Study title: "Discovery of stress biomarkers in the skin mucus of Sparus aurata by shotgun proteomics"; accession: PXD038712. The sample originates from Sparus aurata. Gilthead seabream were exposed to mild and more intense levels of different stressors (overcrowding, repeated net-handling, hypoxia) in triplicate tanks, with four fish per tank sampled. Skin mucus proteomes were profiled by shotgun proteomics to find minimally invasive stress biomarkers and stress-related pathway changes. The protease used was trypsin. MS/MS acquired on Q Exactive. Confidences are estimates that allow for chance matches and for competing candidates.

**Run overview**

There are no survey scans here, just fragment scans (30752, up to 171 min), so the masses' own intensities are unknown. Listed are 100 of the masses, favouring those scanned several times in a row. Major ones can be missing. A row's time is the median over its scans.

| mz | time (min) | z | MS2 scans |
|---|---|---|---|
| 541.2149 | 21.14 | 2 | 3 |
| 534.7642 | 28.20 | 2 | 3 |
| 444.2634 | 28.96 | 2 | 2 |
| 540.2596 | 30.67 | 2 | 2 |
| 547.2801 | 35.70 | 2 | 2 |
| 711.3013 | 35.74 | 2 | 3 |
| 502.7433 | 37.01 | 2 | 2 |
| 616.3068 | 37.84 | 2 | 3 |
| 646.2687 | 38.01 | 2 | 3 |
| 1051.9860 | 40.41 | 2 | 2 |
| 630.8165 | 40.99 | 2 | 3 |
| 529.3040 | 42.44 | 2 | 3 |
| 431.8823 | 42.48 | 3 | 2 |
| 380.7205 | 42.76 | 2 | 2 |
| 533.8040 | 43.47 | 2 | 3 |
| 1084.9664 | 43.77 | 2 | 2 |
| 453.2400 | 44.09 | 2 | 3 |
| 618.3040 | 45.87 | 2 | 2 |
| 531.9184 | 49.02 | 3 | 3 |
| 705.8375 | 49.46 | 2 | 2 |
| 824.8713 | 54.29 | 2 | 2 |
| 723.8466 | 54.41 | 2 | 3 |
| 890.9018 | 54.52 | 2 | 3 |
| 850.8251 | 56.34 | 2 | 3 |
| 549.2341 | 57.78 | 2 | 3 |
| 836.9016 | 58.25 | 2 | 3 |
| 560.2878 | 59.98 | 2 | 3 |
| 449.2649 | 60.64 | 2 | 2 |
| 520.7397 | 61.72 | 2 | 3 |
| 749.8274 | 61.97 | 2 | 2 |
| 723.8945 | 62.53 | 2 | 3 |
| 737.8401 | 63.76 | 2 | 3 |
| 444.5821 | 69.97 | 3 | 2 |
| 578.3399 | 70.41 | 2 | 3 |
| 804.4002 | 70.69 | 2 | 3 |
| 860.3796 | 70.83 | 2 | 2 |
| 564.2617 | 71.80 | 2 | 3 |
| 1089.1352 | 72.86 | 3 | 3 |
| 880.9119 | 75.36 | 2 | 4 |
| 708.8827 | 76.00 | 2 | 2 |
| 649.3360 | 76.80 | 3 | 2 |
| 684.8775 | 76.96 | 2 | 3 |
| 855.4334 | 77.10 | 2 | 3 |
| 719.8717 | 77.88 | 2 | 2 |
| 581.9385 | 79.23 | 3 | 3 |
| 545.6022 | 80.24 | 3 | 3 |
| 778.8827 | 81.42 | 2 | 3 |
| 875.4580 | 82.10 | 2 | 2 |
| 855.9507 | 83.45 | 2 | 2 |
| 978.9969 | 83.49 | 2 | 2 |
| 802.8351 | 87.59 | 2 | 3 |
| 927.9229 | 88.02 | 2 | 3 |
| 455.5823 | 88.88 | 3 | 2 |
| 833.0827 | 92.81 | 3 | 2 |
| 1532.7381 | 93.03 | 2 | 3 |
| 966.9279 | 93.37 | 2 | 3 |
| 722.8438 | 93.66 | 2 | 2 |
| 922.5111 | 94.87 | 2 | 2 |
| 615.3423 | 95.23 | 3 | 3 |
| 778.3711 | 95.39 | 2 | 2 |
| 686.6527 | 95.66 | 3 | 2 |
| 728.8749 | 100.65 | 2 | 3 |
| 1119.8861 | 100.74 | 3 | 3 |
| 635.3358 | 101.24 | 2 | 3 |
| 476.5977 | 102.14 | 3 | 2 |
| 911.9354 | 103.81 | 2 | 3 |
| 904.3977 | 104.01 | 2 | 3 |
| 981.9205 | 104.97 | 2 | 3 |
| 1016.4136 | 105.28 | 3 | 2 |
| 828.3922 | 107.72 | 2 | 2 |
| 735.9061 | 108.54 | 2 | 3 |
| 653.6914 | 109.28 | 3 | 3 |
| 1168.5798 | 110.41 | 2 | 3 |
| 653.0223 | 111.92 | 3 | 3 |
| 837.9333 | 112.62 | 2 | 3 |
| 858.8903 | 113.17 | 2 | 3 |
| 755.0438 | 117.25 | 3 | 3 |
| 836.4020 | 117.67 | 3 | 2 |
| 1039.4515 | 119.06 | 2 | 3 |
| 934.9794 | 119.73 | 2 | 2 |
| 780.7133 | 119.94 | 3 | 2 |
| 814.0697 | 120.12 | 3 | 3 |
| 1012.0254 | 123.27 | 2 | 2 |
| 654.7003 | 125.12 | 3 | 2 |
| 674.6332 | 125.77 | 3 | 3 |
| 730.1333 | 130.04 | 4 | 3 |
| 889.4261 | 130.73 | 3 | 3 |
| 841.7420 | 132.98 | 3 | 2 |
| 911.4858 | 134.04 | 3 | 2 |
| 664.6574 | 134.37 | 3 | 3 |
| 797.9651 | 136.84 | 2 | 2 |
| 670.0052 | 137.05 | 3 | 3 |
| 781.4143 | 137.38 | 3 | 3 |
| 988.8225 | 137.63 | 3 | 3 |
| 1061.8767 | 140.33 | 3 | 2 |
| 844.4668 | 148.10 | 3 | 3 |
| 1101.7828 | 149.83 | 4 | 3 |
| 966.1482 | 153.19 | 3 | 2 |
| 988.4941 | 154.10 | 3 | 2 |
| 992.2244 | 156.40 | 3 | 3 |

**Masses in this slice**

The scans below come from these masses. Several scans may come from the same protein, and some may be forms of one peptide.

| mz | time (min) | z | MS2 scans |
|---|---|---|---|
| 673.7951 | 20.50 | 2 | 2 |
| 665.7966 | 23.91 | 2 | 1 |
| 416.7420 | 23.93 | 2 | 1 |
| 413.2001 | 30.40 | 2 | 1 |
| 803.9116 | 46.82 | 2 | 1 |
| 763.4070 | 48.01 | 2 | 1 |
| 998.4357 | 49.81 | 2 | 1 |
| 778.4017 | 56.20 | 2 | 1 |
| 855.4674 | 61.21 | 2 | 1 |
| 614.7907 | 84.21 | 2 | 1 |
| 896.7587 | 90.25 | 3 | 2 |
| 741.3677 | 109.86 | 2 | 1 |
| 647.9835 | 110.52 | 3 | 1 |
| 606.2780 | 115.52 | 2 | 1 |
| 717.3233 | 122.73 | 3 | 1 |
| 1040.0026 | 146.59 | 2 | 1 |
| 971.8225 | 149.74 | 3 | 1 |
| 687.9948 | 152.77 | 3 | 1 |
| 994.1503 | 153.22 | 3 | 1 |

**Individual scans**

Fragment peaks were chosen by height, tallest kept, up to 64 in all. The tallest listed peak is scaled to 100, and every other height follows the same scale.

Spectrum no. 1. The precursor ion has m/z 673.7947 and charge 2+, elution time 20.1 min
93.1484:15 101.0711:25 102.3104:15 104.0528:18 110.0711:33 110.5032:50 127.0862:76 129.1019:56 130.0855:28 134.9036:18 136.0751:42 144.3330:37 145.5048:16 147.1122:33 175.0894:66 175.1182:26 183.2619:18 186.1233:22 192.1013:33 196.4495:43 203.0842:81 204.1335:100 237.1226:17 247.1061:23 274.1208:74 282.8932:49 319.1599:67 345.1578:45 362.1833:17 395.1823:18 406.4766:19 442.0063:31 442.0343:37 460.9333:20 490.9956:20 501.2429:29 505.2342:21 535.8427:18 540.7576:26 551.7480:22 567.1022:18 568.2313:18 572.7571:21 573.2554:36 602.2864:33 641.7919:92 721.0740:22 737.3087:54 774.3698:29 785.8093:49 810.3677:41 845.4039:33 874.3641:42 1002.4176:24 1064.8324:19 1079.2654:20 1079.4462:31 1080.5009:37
Ranked matches:
1) AMAAQHGM(ox)VDDGK [99%]
Fragment assignments: imm(Q) (101.0711); imm(M) (104.0528); imm(H) (110.0711); y1-H2O+ (129.1019); y1-NH3+ (130.0855); y1+ (147.1122); a2+ (175.0894); y2-H2O+ (186.1233); b2+ (203.0842); y2+ (204.1335); b3+ (274.1208); y3+ (319.1599); b4+ (345.1578); y11-CH4SO++ (540.7576); y11++ (572.7571); parent-CH4SO++ (641.7919); y7+ (737.3087); y8-CH4SO+ (810.3677); y8+ (874.3641); y9+ (1002.4176); b11-CH4SO+ (1079.4462); y11-CH4SO+ (1080.5009)
Likely also present: INQM(ox)ATAPDSQR (2+), giving y1+ (175.1182); y4+ (505.2342); y5+ (602.2864); y7+ (774.3698); y8+ (845.4039)

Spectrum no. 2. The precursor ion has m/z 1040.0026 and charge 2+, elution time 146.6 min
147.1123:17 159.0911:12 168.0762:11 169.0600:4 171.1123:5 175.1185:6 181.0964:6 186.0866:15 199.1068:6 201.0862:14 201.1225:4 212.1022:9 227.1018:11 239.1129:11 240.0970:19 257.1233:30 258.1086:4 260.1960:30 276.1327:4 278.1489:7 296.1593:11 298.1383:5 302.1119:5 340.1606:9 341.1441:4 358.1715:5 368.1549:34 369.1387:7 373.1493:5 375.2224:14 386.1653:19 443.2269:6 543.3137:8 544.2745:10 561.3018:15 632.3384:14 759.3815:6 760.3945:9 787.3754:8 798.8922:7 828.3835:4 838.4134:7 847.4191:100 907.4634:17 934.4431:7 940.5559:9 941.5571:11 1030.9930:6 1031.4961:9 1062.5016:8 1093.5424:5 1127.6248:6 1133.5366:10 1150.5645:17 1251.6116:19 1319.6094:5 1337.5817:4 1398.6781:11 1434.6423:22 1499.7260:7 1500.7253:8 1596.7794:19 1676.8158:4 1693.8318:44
Ranked matches:
1) QGAEPPTFTGWFQAWDLK [99%]
Fragment assignments: y1+ (147.1123); imm(W) (159.0911); b2-H2O+ (168.0762); b2-NH3+ (169.0600); internal-PT-CO (171.1123); internal-PT-H2O (181.0964); b2+ (186.0866); internal-PT (199.1068); internal-AE (201.0862); internal-EP (227.1018); b3-H2O+ (239.1129); b3-NH3+ (240.0970); b3+ (257.1233); internal-GAE (258.1086); y2+ (260.1960); internal-FQ (276.1327); internal-PPT-H2O (278.1489); internal-PPT (296.1593); internal-AEP (298.1383); internal-WD (302.1119); a4+ (358.1715); b4-H2O+ (368.1549); b4-NH3+ (369.1387); internal-AWD (373.1493); y3+ (375.2224); b4+ (386.1653); internal-PPTF (443.2269); y4-NH3+ (544.2745); y4+ (561.3018); y5+ (632.3384); y6+ (760.3945); y13++ (798.8922); b8+ (828.3835); y14-H2O++ (838.4134); y14++ (847.4191); y7+ (907.4634); parent-H2O++ (1030.9930); parent-H2O++ isotope (1031.4961); y8+ (1093.5424); y9-NH3+ (1133.5366); y9+ (1150.5645); y10+ (1251.6116); b12+ (1319.6094); y11+ (1398.6781); y12+ (1499.7260); y12+ isotope (1500.7253); y13+ (1596.7794); y14-NH3+ (1676.8158); y14+ (1693.8318)

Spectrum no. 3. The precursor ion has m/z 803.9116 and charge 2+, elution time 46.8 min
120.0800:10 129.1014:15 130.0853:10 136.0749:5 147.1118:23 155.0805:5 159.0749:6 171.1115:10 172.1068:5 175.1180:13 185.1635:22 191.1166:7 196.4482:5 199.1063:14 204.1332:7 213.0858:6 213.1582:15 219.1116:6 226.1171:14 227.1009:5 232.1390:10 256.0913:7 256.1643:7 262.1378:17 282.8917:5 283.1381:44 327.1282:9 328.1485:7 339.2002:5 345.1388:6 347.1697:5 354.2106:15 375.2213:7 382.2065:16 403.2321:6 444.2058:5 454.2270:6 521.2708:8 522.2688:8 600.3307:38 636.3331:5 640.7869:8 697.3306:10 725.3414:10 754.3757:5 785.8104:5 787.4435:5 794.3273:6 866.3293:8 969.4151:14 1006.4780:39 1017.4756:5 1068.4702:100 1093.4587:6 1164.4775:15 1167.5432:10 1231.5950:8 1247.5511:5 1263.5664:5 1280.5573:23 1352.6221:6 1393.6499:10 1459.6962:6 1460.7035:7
Ranked matches: unidentified

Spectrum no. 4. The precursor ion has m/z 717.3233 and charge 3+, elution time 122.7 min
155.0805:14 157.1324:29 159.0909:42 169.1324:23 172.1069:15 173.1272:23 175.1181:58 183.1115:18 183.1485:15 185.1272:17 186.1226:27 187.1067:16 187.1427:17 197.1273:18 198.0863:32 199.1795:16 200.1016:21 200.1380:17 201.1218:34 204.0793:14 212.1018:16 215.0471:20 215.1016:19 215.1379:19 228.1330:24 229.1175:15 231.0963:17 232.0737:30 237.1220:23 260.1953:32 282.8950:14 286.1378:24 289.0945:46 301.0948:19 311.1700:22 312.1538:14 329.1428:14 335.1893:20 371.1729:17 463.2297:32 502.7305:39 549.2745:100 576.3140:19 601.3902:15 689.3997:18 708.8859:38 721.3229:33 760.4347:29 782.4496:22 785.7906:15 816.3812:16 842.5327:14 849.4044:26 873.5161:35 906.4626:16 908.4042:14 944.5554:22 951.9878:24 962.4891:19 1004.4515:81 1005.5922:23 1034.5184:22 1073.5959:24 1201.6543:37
Ranked matches:
1) QVVC(cam)PIC(cam)ASMPWGDPNYR [90%]
Fragment assignments: imm(W) (159.0909); y1+ (175.1181); a2+ (200.1380); b2+ (228.1330); internal-C(cam)PI (371.1729); y8++ (502.7305); y4+ (549.2745); y6+ (721.3229); y8+ (1004.4515)

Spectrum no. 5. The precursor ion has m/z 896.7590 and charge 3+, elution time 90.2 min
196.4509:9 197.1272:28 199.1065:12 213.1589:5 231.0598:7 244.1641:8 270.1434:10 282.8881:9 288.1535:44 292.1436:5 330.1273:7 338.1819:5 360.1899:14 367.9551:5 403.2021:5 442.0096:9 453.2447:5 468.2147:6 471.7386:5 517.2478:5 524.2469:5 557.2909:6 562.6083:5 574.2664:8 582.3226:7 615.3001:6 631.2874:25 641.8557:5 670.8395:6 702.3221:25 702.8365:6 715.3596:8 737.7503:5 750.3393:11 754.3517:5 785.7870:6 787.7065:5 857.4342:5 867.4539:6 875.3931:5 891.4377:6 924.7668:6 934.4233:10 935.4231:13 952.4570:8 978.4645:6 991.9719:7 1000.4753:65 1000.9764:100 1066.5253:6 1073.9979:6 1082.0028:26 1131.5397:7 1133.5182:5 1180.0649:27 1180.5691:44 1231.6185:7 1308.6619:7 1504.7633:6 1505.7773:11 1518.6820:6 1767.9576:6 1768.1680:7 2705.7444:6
Ranked matches:
1) DDVPVYPMPRPSTTPTPSPEGEYR [90%]
Fragment assignments: b2+ (231.0598); b3+ (330.1273); y2+ (338.1819); internal-PVY (360.1899); y4+ (524.2469); y13-H2O++ (702.3221); y6+ (750.3393); y8+ (934.4233); y18-NH3++ (991.9719); y18++ (1000.4753); y18++ isotope (1000.9764); b20-H2O++ (1073.9979); y19++ (1082.0028); y20++ (1131.5397); y21++ (1180.0649); y21++ isotope (1180.5691); y14+ (1518.6820)

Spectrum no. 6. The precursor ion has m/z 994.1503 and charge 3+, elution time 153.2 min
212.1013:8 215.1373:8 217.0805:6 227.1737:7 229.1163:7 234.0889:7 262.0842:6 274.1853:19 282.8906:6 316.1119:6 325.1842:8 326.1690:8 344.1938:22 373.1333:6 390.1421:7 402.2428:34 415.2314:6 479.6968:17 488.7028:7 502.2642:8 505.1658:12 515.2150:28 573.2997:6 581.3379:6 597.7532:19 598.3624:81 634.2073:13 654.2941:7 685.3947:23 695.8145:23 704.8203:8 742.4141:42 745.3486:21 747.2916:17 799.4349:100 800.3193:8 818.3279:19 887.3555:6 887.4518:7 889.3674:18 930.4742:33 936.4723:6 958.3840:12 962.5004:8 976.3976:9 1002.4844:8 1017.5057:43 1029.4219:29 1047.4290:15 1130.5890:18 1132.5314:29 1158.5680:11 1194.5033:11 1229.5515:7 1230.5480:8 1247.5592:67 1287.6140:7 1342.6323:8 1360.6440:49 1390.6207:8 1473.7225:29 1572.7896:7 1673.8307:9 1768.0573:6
Ranked matches:
1) C(cam)TQDELAASAFLTVLLDDSMGGSPVQVR [99%]
Fragment assignments: internal-LT (215.1373); internal-LL (227.1737); internal-LD (229.1163); a2+ (234.0889); b2+ (262.0842); y2+ (274.1853); internal-PVQ (325.1842); internal-QDE (373.1333); b3+ (390.1421); y3+ (402.2428); b4+ (505.1658); y5-NH3+ (581.3379); y5+ (598.3624); b5+ (634.2073); y6+ (685.3947); y7+ (742.4141); b6+ (747.2916); y8+ (799.4349); b7-H2O+ (800.3193); b7+ (818.3279); b8+ (889.3674); y9+ (930.4742); b9-H2O+ (958.3840); b9+ (976.3976); y10+ (1017.5057); b10-H2O+ (1029.4219); b10+ (1047.4290); y11+ (1132.5314); b11+ (1194.5033); y12-H2O+ (1229.5515); y12-H2O+ isotope (1230.5480); y12+ (1247.5592); y13-H2O+ (1342.6323); y13+ (1360.6440); b13-H2O+ (1390.6207); y14+ (1473.7225); y15+ (1572.7896); y16+ (1673.8307)

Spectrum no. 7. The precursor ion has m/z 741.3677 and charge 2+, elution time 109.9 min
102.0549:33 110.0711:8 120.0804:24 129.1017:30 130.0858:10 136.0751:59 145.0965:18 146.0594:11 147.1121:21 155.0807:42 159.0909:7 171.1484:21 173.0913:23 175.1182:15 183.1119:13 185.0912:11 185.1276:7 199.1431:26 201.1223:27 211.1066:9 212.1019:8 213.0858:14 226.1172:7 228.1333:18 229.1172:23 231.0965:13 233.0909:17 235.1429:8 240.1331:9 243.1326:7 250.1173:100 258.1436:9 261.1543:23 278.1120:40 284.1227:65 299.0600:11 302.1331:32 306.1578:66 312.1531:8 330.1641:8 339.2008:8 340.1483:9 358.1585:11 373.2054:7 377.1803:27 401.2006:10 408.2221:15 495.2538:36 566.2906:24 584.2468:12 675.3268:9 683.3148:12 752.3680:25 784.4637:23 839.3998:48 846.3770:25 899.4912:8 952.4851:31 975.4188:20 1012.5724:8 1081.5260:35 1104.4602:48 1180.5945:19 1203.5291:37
Ranked matches:
1) ATEVELSWASFNK [99%]
Fragment assignments: imm(E) (102.0549); imm(F) (120.0804); y1-H2O+ (129.1017); y1-NH3+ (130.0858); a2+ (145.0965); y1+ (147.1121); b2-H2O+ (155.0807); imm(W) (159.0909); b2+ (173.0913); y2+ (261.1543); b3-H2O+ (284.1227); b3+ (302.1331); internal-TEV-H2O (312.1531); internal-TEV (330.1641); internal-EVE-H2O (340.1483); internal-EVE (358.1585); a4+ (373.2054); b4+ (401.2006); y3+ (408.2221); y4+ (495.2538); y5+ (566.2906); y6+ (752.3680); y7+ (839.3998); y8+ (952.4851); y9+ (1081.5260); y10+ (1180.5945)
Likely also present: NYVEEYVYDMR (2+), giving y1+ (175.1182); b2+ (278.1120); y2+ (306.1578); b3+ (377.1803); y4+ (584.2468); y5+ (683.3148); y6+ (846.3770); y7+ (975.4188); y8+ (1104.4602); y9+ (1203.5291)

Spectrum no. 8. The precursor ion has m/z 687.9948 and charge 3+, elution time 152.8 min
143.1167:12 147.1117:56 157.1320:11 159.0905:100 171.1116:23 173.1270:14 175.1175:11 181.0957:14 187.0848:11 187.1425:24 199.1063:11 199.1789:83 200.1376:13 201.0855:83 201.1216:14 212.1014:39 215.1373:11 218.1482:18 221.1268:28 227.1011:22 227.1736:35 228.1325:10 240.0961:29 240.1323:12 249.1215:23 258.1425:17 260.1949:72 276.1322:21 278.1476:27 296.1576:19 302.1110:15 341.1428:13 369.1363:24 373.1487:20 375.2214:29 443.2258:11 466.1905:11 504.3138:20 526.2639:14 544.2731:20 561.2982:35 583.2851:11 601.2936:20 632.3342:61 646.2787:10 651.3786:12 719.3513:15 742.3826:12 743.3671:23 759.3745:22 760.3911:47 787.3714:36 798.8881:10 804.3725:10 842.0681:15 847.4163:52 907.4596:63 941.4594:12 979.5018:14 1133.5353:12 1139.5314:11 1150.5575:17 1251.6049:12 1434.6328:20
Compared with scan 2, this peptide measures about 17.03 Da lighter. Recurring here: that scan's y4+, y5+, y6+, y7+, y9+, y10+, y13++ and y14++. Moved by the same mass: scan 2's b3+ to 240.0961, b4+ to 369.1363.
Ranked matches:
1) (pyro)-QGAEPPTFTGWFQAWDLK [99%]
Fragment assignments: y1+ (147.1117); imm(W) (159.0905); internal-PT-CO (171.1116); internal-PT-H2O (181.0957); internal-PT (199.1063); internal-AE (201.0855); a3+ (212.1014); internal-TF-CO (221.1268); internal-EP (227.1011); b3+ (240.0961); internal-TF (249.1215); y2+ (260.1949); internal-FQ (276.1322); internal-PPT-H2O (278.1476); internal-PPT (296.1576); internal-WD (302.1110); a4+ (341.1428); b4+ (369.1363); internal-AWD (373.1487); y3+ (375.2214); internal-PPTF (443.2258); b5+ (466.1905); y4-NH3+ (544.2731); y4+ (561.2982); internal-PPTFTG (601.2936); y5+ (632.3342); b7-H2O+ (646.2787); y6-H2O+ (742.3826); y6-NH3+ (743.3671); y6+ (760.3911); y13++ (798.8881); y14++ (847.4163); y7+ (907.4596); y9-NH3+ (1133.5353); y9+ (1150.5575); y10+ (1251.6049)

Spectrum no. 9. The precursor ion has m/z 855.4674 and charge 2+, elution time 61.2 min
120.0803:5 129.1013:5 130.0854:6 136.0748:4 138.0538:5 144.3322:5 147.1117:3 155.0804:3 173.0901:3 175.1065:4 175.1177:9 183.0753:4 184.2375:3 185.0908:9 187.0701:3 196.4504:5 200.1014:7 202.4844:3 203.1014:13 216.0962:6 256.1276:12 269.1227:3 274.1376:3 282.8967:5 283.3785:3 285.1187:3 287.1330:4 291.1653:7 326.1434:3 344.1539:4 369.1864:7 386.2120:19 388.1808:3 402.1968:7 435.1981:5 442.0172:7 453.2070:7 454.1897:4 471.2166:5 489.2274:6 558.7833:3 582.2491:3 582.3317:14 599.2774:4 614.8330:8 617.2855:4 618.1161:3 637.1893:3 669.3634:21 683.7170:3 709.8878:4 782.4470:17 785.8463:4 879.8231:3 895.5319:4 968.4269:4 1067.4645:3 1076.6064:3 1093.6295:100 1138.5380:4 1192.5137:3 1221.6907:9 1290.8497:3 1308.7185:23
Ranked matches:
1) TTAQSQPTIISPVPNR [90%]
Fragment assignments: internal-TA-H2O (155.0804); internal-TA (173.0901); a2+ (175.1065); y1+ (175.1177); b2-H2O+ (185.0908); internal-AQ (200.1014); b2+ (203.1014); internal-QS (216.0962); b3-H2O+ (256.1276); internal-AQS-H2O (269.1227); b3+ (274.1376); internal-AQS (287.1330); internal-QSQ-H2O (326.1434); internal-QSQ (344.1539); y3-NH3+ (369.1864); y3+ (386.2120); internal-TAQS (388.1808); b4+ (402.1968); b5-H2O+ (471.2166); b5+ (489.2274); y5+ (582.3317); b6-H2O+ (599.2774); b6+ (617.2855); y6+ (669.3634); y13-H2O++ (709.8878); y7+ (782.4470); y8+ (895.5319); y10-NH3+ (1076.6064); y10+ (1093.6295); y11+ (1221.6907); y12+ (1308.7185)

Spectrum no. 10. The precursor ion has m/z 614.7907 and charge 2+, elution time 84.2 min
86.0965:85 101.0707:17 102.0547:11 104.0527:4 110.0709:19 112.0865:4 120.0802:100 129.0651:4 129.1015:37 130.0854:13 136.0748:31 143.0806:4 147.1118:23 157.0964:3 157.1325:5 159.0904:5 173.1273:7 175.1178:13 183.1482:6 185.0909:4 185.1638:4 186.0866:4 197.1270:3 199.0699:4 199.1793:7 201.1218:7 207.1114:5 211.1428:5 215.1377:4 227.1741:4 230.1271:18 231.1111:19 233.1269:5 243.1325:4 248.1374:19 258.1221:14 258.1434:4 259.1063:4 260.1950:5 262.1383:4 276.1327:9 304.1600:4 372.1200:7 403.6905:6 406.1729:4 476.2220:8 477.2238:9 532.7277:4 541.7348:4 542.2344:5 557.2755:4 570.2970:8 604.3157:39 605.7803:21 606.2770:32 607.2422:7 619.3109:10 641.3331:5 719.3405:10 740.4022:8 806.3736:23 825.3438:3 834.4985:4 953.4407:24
Ranked matches:
1) QFFSDWRDK [99%]
Fragment assignments: a1+ (101.0707); imm(R-NH3) (112.0865); imm(F) (120.0802); y1-H2O+ (129.1015); y1-NH3+ (130.0854); y1+ (147.1118); imm(W) (159.0904); a2+ (248.1374); b2-H2O+ (258.1221); b2-NH3+ (259.1063); y2+ (262.1383); b2+ (276.1327); y6++ (403.6905); b3-NH3+ (406.1729); y7++ (477.2238); b8-H2O++ (532.7277); b8++ (541.7348); b8++ isotope (542.2344); y4+ (604.3157); parent-H2O++ (605.7803); parent-NH3++ (606.2770); b5-H2O+ (607.2422); y5+ (719.3405); y6+ (806.3736); y7+ (953.4407)

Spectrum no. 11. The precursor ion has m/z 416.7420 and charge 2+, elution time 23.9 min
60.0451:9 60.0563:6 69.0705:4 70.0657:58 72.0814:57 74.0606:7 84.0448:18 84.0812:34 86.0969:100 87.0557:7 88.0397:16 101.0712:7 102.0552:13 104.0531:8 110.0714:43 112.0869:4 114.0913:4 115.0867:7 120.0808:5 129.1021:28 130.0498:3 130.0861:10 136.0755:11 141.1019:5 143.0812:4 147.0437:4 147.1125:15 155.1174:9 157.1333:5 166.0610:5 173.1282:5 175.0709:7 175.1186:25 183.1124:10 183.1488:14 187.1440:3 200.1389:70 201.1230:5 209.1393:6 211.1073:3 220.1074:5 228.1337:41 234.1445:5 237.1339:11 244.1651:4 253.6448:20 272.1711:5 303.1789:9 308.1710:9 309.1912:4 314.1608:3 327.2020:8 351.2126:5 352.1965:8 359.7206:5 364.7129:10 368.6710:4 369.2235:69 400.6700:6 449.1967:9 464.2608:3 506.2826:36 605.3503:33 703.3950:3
Ranked matches:
1) NIVHPPR [99%]
Fragment assignments: imm(P) (70.0657); imm(V) (72.0814); imm(L/I) (86.0969); a1+ (87.0557); imm(H) (110.0714); imm(R-NH3) (112.0869); y1+ (175.1186); a2+ (200.1389); internal-VH-CO (209.1393); b2-NH3+ (211.1073); b2+ (228.1337); internal-VH (237.1339); y4++ (253.6448); y2+ (272.1711); y5++ (303.1789); b3-H2O+ (309.1912); b3+ (327.2020); y3-H2O+ (351.2126); y3-NH3+ (352.1965); y6++ (359.7206); y3+ (369.2235); b4+ (464.2608); y4+ (506.2826); y5+ (605.3503)

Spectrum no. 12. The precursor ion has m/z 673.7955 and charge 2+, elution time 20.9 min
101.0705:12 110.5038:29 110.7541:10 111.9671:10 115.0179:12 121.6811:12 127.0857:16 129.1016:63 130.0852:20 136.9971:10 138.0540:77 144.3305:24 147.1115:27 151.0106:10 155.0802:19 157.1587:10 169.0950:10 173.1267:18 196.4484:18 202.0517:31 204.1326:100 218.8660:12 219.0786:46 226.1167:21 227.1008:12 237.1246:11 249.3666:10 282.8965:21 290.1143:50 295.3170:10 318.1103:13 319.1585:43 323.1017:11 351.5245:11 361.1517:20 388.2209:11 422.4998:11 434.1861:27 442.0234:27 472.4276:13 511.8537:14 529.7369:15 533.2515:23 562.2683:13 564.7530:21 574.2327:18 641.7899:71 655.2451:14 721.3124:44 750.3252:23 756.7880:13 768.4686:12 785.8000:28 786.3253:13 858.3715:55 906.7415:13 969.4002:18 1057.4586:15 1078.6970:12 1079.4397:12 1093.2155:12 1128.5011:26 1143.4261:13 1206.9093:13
Same precursor as scan 1. A modification may sit on another residue here, which would move the fragments between the two sites. Recurring here: that scan's y1+, y2+ and y3+.
Ranked matches:
1) AM(ox)AAQHGMVDDGK [99%]
Fragment assignments: imm(Q) (101.0705); y1-H2O+ (129.1016); y1-NH3+ (130.0852); y1+ (147.1115); b2-CH4SO+ (155.0802); y2+ (204.1326); b2+ (219.0786); b3-CH4SO+ (226.1167); b3+ (290.1143); y3+ (319.1585); b4+ (361.1517); y4+ (434.1861); y5+ (533.2515); b6-CH4SO+ (562.2683); y11++ (564.7530); parent-CH4SO++ (641.7899); y7+ (721.3124); b8-CH4SO+ (750.3252); y8+ (858.3715); y9-NH3+ (969.4002); y10+ (1057.4586); y11+ (1128.5011)

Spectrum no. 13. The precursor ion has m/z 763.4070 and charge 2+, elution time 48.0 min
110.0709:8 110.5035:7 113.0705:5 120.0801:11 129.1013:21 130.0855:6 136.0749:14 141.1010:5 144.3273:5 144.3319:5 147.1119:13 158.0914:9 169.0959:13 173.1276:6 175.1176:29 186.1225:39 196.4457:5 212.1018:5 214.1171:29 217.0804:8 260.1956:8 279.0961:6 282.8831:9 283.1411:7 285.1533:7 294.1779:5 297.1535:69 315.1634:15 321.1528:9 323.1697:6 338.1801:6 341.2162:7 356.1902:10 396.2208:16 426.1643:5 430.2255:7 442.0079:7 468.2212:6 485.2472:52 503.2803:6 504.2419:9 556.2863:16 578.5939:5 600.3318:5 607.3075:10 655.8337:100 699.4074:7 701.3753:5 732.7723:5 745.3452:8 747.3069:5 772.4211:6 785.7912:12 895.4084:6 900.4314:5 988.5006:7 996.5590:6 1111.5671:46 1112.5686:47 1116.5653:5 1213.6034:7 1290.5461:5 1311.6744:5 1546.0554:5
Ranked matches:
1) QPAVAAGRPVDTTSR [55%]
2) PAKSSSGVAAGRSGHR with an M+1 precursor [35%]
Fragment assignments for the leading candidate: y1-NH3+ (158.0914); y1+ (175.1176); b3+ (297.1535); b4+ (396.2208); y9+ (988.5006); y11-H2O+ (1112.5686)

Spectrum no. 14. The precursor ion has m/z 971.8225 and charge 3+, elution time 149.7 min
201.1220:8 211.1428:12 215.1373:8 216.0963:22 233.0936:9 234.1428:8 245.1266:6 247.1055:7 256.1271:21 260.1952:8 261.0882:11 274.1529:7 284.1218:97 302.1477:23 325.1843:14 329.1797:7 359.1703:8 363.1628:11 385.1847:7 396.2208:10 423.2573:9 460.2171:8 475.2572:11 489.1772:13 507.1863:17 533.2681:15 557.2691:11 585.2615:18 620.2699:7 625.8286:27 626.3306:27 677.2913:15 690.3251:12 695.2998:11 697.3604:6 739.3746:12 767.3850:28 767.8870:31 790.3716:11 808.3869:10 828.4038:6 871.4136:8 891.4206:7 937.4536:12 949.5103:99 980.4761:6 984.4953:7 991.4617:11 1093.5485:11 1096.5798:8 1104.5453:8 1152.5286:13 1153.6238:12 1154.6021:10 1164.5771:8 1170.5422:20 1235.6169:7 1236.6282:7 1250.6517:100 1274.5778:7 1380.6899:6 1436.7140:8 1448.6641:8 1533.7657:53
Ranked matches:
1) EMYTLGITNFPIPGEPGFPLNAMYIK [99%]
Fragment assignments: internal-PI (211.1428); internal-TL (215.1373); internal-TN (216.0963); a2+ (233.0936); internal-FP (245.1266); y2+ (260.1952); b2+ (261.0882); internal-PGE (284.1218); internal-PGF (302.1477); internal-PLN (325.1843); internal-ITN (329.1797); internal-NFP (359.1703); internal-TNF (363.1628); internal-PLNA (396.2208); y3+ (423.2573); internal-TNFP (460.2171); y8++ (475.2572); b4-H2O+ (507.1863); internal-PGEPGF (585.2615); b5-H2O+ (620.2699); y11++ (625.8286); y11++ isotope (626.3306); b6-H2O+ (677.2913); internal-PLNAMY (690.3251); b6+ (695.2998); y6+ (739.3746); y14++ (767.3850); y14++ isotope (767.8870); b7-H2O+ (790.3716); b7+ (808.3869); b8-H2O+ (891.4206); y8+ (949.5103); y9+ (1096.5798); b10-H2O+ (1152.5286); b10+ (1170.5422); y11+ (1250.6517); y13+ (1436.7140); y14+ (1533.7657)

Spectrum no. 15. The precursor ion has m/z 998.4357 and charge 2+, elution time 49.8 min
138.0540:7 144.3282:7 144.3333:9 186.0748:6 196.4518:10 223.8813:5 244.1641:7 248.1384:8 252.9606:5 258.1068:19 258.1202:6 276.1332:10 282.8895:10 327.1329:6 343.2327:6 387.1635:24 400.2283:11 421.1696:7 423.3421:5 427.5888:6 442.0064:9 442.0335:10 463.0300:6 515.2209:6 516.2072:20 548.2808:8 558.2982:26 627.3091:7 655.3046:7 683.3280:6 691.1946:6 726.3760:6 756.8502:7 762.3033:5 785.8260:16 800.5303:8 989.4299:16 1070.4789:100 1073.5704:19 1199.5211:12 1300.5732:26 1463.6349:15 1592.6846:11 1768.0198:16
Ranked matches:
1) QFQEYTEPGGGEDGTPQR [90%]
Fragment assignments: a2+ (248.1384); internal-QE (258.1068); b2-H2O+ (258.1202); b2+ (276.1332); b3-NH3+ (387.1635); y3+ (400.2283); internal-QEY (421.1696); b4-H2O+ (515.2209); b4-NH3+ (516.2072); y5+ (558.2982); parent-H2O++ (989.4299); y11+ (1070.4789); y12+ (1199.5211); y13+ (1300.5732); y14+ (1463.6349); y15+ (1592.6846)

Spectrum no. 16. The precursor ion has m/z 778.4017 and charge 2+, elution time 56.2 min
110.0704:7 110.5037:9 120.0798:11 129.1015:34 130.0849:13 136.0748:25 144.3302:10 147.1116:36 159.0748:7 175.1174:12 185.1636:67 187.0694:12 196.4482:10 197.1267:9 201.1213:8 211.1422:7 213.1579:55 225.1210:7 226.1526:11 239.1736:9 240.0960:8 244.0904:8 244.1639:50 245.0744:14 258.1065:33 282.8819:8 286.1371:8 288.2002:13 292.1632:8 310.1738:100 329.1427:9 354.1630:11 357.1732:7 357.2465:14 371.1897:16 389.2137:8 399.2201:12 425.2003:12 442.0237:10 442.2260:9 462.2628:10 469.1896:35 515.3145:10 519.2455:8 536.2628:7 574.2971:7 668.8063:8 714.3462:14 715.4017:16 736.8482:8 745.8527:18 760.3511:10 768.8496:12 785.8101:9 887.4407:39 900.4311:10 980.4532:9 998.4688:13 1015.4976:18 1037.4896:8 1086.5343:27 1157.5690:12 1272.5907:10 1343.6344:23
Ranked matches:
1) LVADAAQGDEASALPK [99%]
Fragment assignments: y1-H2O+ (129.1015); y1-NH3+ (130.0849); y1+ (147.1116); a2+ (185.1636); b2+ (213.1579); y2-H2O+ (226.1526); y2+ (244.1639); internal-VAD (286.1371); internal-ADAA (329.1427); internal-VADA (357.1732); y3+ (357.2465); b4+ (399.2201); y5+ (515.3145); y9+ (887.4407); y10-NH3+ (998.4688); y10+ (1015.4976); y11+ (1086.5343); y12+ (1157.5690); y13+ (1272.5907); y14+ (1343.6344)
Likely also present: EQIM(ox)HWHDSLSR (2+), giving y1+ (175.1174); b2+ (258.1065); b3+ (371.1897); y4+ (462.2628); y6+ (714.3462); y7+ (900.4311); y8+ (1037.4896)

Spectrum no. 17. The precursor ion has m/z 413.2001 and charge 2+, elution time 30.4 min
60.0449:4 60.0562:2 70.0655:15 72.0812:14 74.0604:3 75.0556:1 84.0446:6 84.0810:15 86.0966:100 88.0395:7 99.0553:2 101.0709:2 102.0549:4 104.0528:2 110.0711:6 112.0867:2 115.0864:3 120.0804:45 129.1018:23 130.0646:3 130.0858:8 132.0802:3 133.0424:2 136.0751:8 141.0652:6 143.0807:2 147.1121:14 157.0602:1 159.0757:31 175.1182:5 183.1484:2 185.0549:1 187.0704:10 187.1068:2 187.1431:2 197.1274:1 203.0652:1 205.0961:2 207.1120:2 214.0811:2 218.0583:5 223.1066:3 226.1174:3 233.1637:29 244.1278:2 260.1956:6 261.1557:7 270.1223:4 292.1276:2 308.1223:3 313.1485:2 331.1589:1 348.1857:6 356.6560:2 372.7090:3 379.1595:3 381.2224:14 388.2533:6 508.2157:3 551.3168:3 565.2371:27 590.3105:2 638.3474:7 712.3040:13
Ranked matches:
1) LFGC(cam)SNK [99%]
Fragment assignments: imm(S) (60.0449); imm(K-NH3) (84.0810); imm(L/I) (86.0966); imm(F) (120.0804); y1-H2O+ (129.1018); y1-NH3+ (130.0858); imm(C(cam)) (133.0424); y1+ (147.1121); internal-FG (205.0961); internal-GC(cam) (218.0583); a2+ (233.1637); y2-NH3+ (244.1278); b2+ (261.1557); y3-NH3+ (331.1589); y3+ (348.1857); y6++ (356.6560); y4+ (508.2157); b5+ (565.2371); y6+ (712.3040)

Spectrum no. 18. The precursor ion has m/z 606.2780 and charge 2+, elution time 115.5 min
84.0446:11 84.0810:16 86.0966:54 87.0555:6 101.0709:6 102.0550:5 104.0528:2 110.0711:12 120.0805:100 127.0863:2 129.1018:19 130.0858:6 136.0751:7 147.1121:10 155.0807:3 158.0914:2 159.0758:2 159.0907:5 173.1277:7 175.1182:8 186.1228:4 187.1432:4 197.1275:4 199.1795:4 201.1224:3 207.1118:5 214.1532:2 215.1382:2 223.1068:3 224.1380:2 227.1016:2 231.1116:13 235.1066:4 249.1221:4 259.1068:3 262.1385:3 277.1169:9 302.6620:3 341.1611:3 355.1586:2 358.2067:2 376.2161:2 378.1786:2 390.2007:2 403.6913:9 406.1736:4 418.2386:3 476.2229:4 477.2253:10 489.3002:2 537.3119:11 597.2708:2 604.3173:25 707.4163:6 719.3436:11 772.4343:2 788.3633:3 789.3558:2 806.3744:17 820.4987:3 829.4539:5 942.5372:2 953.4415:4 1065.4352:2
Relative to scan 10, this peptide measures about 17.03 Da lighter. The peaks in common include that scan's y1+, y2+, y4+, y5+, y6+, y6++, y7+ and y7++. Shifted by that mass: that scan's b2+ to 259.1068.
Ranked matches:
1) (pyro)-QFFSDWRDK [99%]
Fragment assignments: a1+ (84.0446); imm(K-NH3) (84.0810); imm(Q) (101.0709); imm(F) (120.0805); y1-H2O+ (129.1018); y1-NH3+ (130.0858); y1+ (147.1121); imm(W) (159.0907); internal-FS-CO (207.1118); a2+ (231.1116); internal-FS (235.1066); b2+ (259.1068); y2+ (262.1385); y4++ (302.6620); a3+ (378.1786); y6++ (403.6913); b3+ (406.1736); y3+ (418.2386); y7++ (477.2253); parent-H2O++ (597.2708); y4+ (604.3173); y5+ (719.3436); y6-H2O+ (788.3633); y6-NH3+ (789.3558); y6+ (806.3744); y7+ (953.4415); b8+ (1065.4352)

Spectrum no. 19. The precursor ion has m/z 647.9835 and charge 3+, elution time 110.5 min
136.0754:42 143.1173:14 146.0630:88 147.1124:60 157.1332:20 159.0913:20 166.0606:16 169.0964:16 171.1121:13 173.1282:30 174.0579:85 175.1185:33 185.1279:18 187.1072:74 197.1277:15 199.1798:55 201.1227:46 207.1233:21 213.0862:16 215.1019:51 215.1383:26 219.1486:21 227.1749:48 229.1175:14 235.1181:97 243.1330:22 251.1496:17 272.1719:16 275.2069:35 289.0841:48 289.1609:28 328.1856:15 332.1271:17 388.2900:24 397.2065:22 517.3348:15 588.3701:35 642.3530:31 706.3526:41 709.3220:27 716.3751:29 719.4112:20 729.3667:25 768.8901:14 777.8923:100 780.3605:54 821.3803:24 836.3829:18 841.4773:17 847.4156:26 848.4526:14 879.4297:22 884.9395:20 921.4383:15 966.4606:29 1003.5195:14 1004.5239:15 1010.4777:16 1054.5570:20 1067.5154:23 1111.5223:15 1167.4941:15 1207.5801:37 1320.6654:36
Ranked matches:
1) (ac)-MDVPHLTEEEMAEIKK [99%]
Fragment assignments: a1+ (146.0630); y1+ (147.1124); b1+ (174.0579); y2+ (275.2069); b2+ (289.0841); internal-EMA (332.1271); y3+ (388.2900); y4+ (517.3348); y5+ (588.3701); y6+ (719.4112); y12++ (729.3667); y13-H2O++ (768.8901); y13++ (777.8923); y7+ (848.4526); y15++ (884.9395); y10+ (1207.5801); y11+ (1320.6654)

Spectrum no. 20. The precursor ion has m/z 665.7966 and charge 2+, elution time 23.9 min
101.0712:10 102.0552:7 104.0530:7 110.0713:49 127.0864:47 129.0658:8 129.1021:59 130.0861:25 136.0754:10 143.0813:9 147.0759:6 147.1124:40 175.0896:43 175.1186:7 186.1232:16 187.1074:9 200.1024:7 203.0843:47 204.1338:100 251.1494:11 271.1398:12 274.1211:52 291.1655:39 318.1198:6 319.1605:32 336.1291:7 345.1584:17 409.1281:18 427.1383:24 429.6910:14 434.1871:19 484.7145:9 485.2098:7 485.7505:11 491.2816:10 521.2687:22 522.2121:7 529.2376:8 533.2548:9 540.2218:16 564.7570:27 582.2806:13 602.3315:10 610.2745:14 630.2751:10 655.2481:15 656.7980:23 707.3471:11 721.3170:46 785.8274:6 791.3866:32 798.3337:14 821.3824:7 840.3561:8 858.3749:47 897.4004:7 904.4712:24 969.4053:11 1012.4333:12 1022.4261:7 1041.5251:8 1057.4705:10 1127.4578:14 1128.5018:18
Relative to scan 1, this peptide measures about 16.00 Da lighter. The peaks in common include that scan's b2+, b3+, b4+, y1+, y2+ and y3+. Moved by the same mass, divided by the ion's charge: scan 1's y7+ to 721.3170, y8+ to 858.3749, y11++ to 564.7570.
Ranked matches:
1) AMAAQHGMVDDGK [99%]
Fragment assignments: imm(Q) (101.0712); imm(M) (104.0530); imm(H) (110.0713); y1-H2O+ (129.1021); y1-NH3+ (130.0861); internal-AA (143.0813); y1+ (147.1124); a2+ (175.0896); y2-H2O+ (186.1232); y2-NH3+ (187.1074); internal-AQ (200.1024); b2+ (203.0843); y2+ (204.1338); internal-AAQ (271.1398); b3+ (274.1211); y3+ (319.1605); b4+ (345.1584); y8++ (429.6910); y4+ (434.1871); y9-H2O++ (484.7145); y9-NH3++ (485.2098); y10++ (529.2376); y5+ (533.2548); y11++ (564.7570); a6+ (582.2806); b6+ (610.2745); y12++ (630.2751); y7+ (721.3170); b8+ (798.3337); y8+ (858.3749); b9+ (897.4004); y9-NH3+ (969.4053); b10+ (1012.4333); y10+ (1057.4705); b11+ (1127.4578); y11+ (1128.5018)

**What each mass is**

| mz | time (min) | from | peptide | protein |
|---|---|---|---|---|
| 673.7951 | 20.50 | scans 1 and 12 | AM(ox)AAQHGMVDDGK | scinlb |
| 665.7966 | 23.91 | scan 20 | AMAAQHGMVDDGK | scinlb |
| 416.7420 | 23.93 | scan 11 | NIVHPPR | scinlb |
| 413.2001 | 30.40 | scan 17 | LFGC(cam)SNK | scinlb |
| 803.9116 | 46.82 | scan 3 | unknown | - |
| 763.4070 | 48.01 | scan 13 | QPAVAAGRPVDTTSR (uncertain) | DYNC1LI1, if the peptide is right |
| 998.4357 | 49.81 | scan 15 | QFQEYTEPGGGEDGTPQR | DYNC1LI1 |
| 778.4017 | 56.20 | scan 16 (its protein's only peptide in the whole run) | LVADAAQGDEASALPK | PGRMC2 (rests on one peptide) |
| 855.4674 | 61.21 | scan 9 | TTAQSQPTIISPVPNR | RNF114 |
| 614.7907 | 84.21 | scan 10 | QFFSDWRDK | scinlb |
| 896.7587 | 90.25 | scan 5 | DDVPVYPMPRPSTTPTPSPEGEYR | CASP9 |
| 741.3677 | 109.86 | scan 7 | ATEVELSWASFNK | scinlb |
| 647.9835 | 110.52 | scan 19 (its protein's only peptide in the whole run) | (ac)-MDVPHLTEEEMAEIKK | bcl10 (rests on one peptide) |
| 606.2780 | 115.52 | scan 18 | (pyro)-QFFSDWRDK | scinlb |
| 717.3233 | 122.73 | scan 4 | QVVC(cam)PIC(cam)ASMPWGDPNYR | RNF114 |
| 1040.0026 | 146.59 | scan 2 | QGAEPPTFTGWFQAWDLK | scinlb |
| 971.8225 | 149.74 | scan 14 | EMYTLGITNFPIPGEPGFPLNAMYIK | ARPC3 |
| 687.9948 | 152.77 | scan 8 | (pyro)-QGAEPPTFTGWFQAWDLK | scinlb |
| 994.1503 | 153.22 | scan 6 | C(cam)TQDELAASAFLTVLLDDSMGGSPVQVR | scinlb |

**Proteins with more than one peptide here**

- Scans 1, 2, 6, 7, 8, 10, 11, 12, 17, 18 and 20: 7 peptides of Scinderin like b (scinlb, A0A671XSP4). These scans cover residues 155-167, 346-354, 387-399, 453-480, 614-627 and 700-717 of its 731 residues.
- Scans 4 and 9: 2 peptides of E3 ubiquitin-protein ligase RNF114 (RNF114, A0A671WF75). These scans cover residues 122-137 and 169-186 of its 227 residues.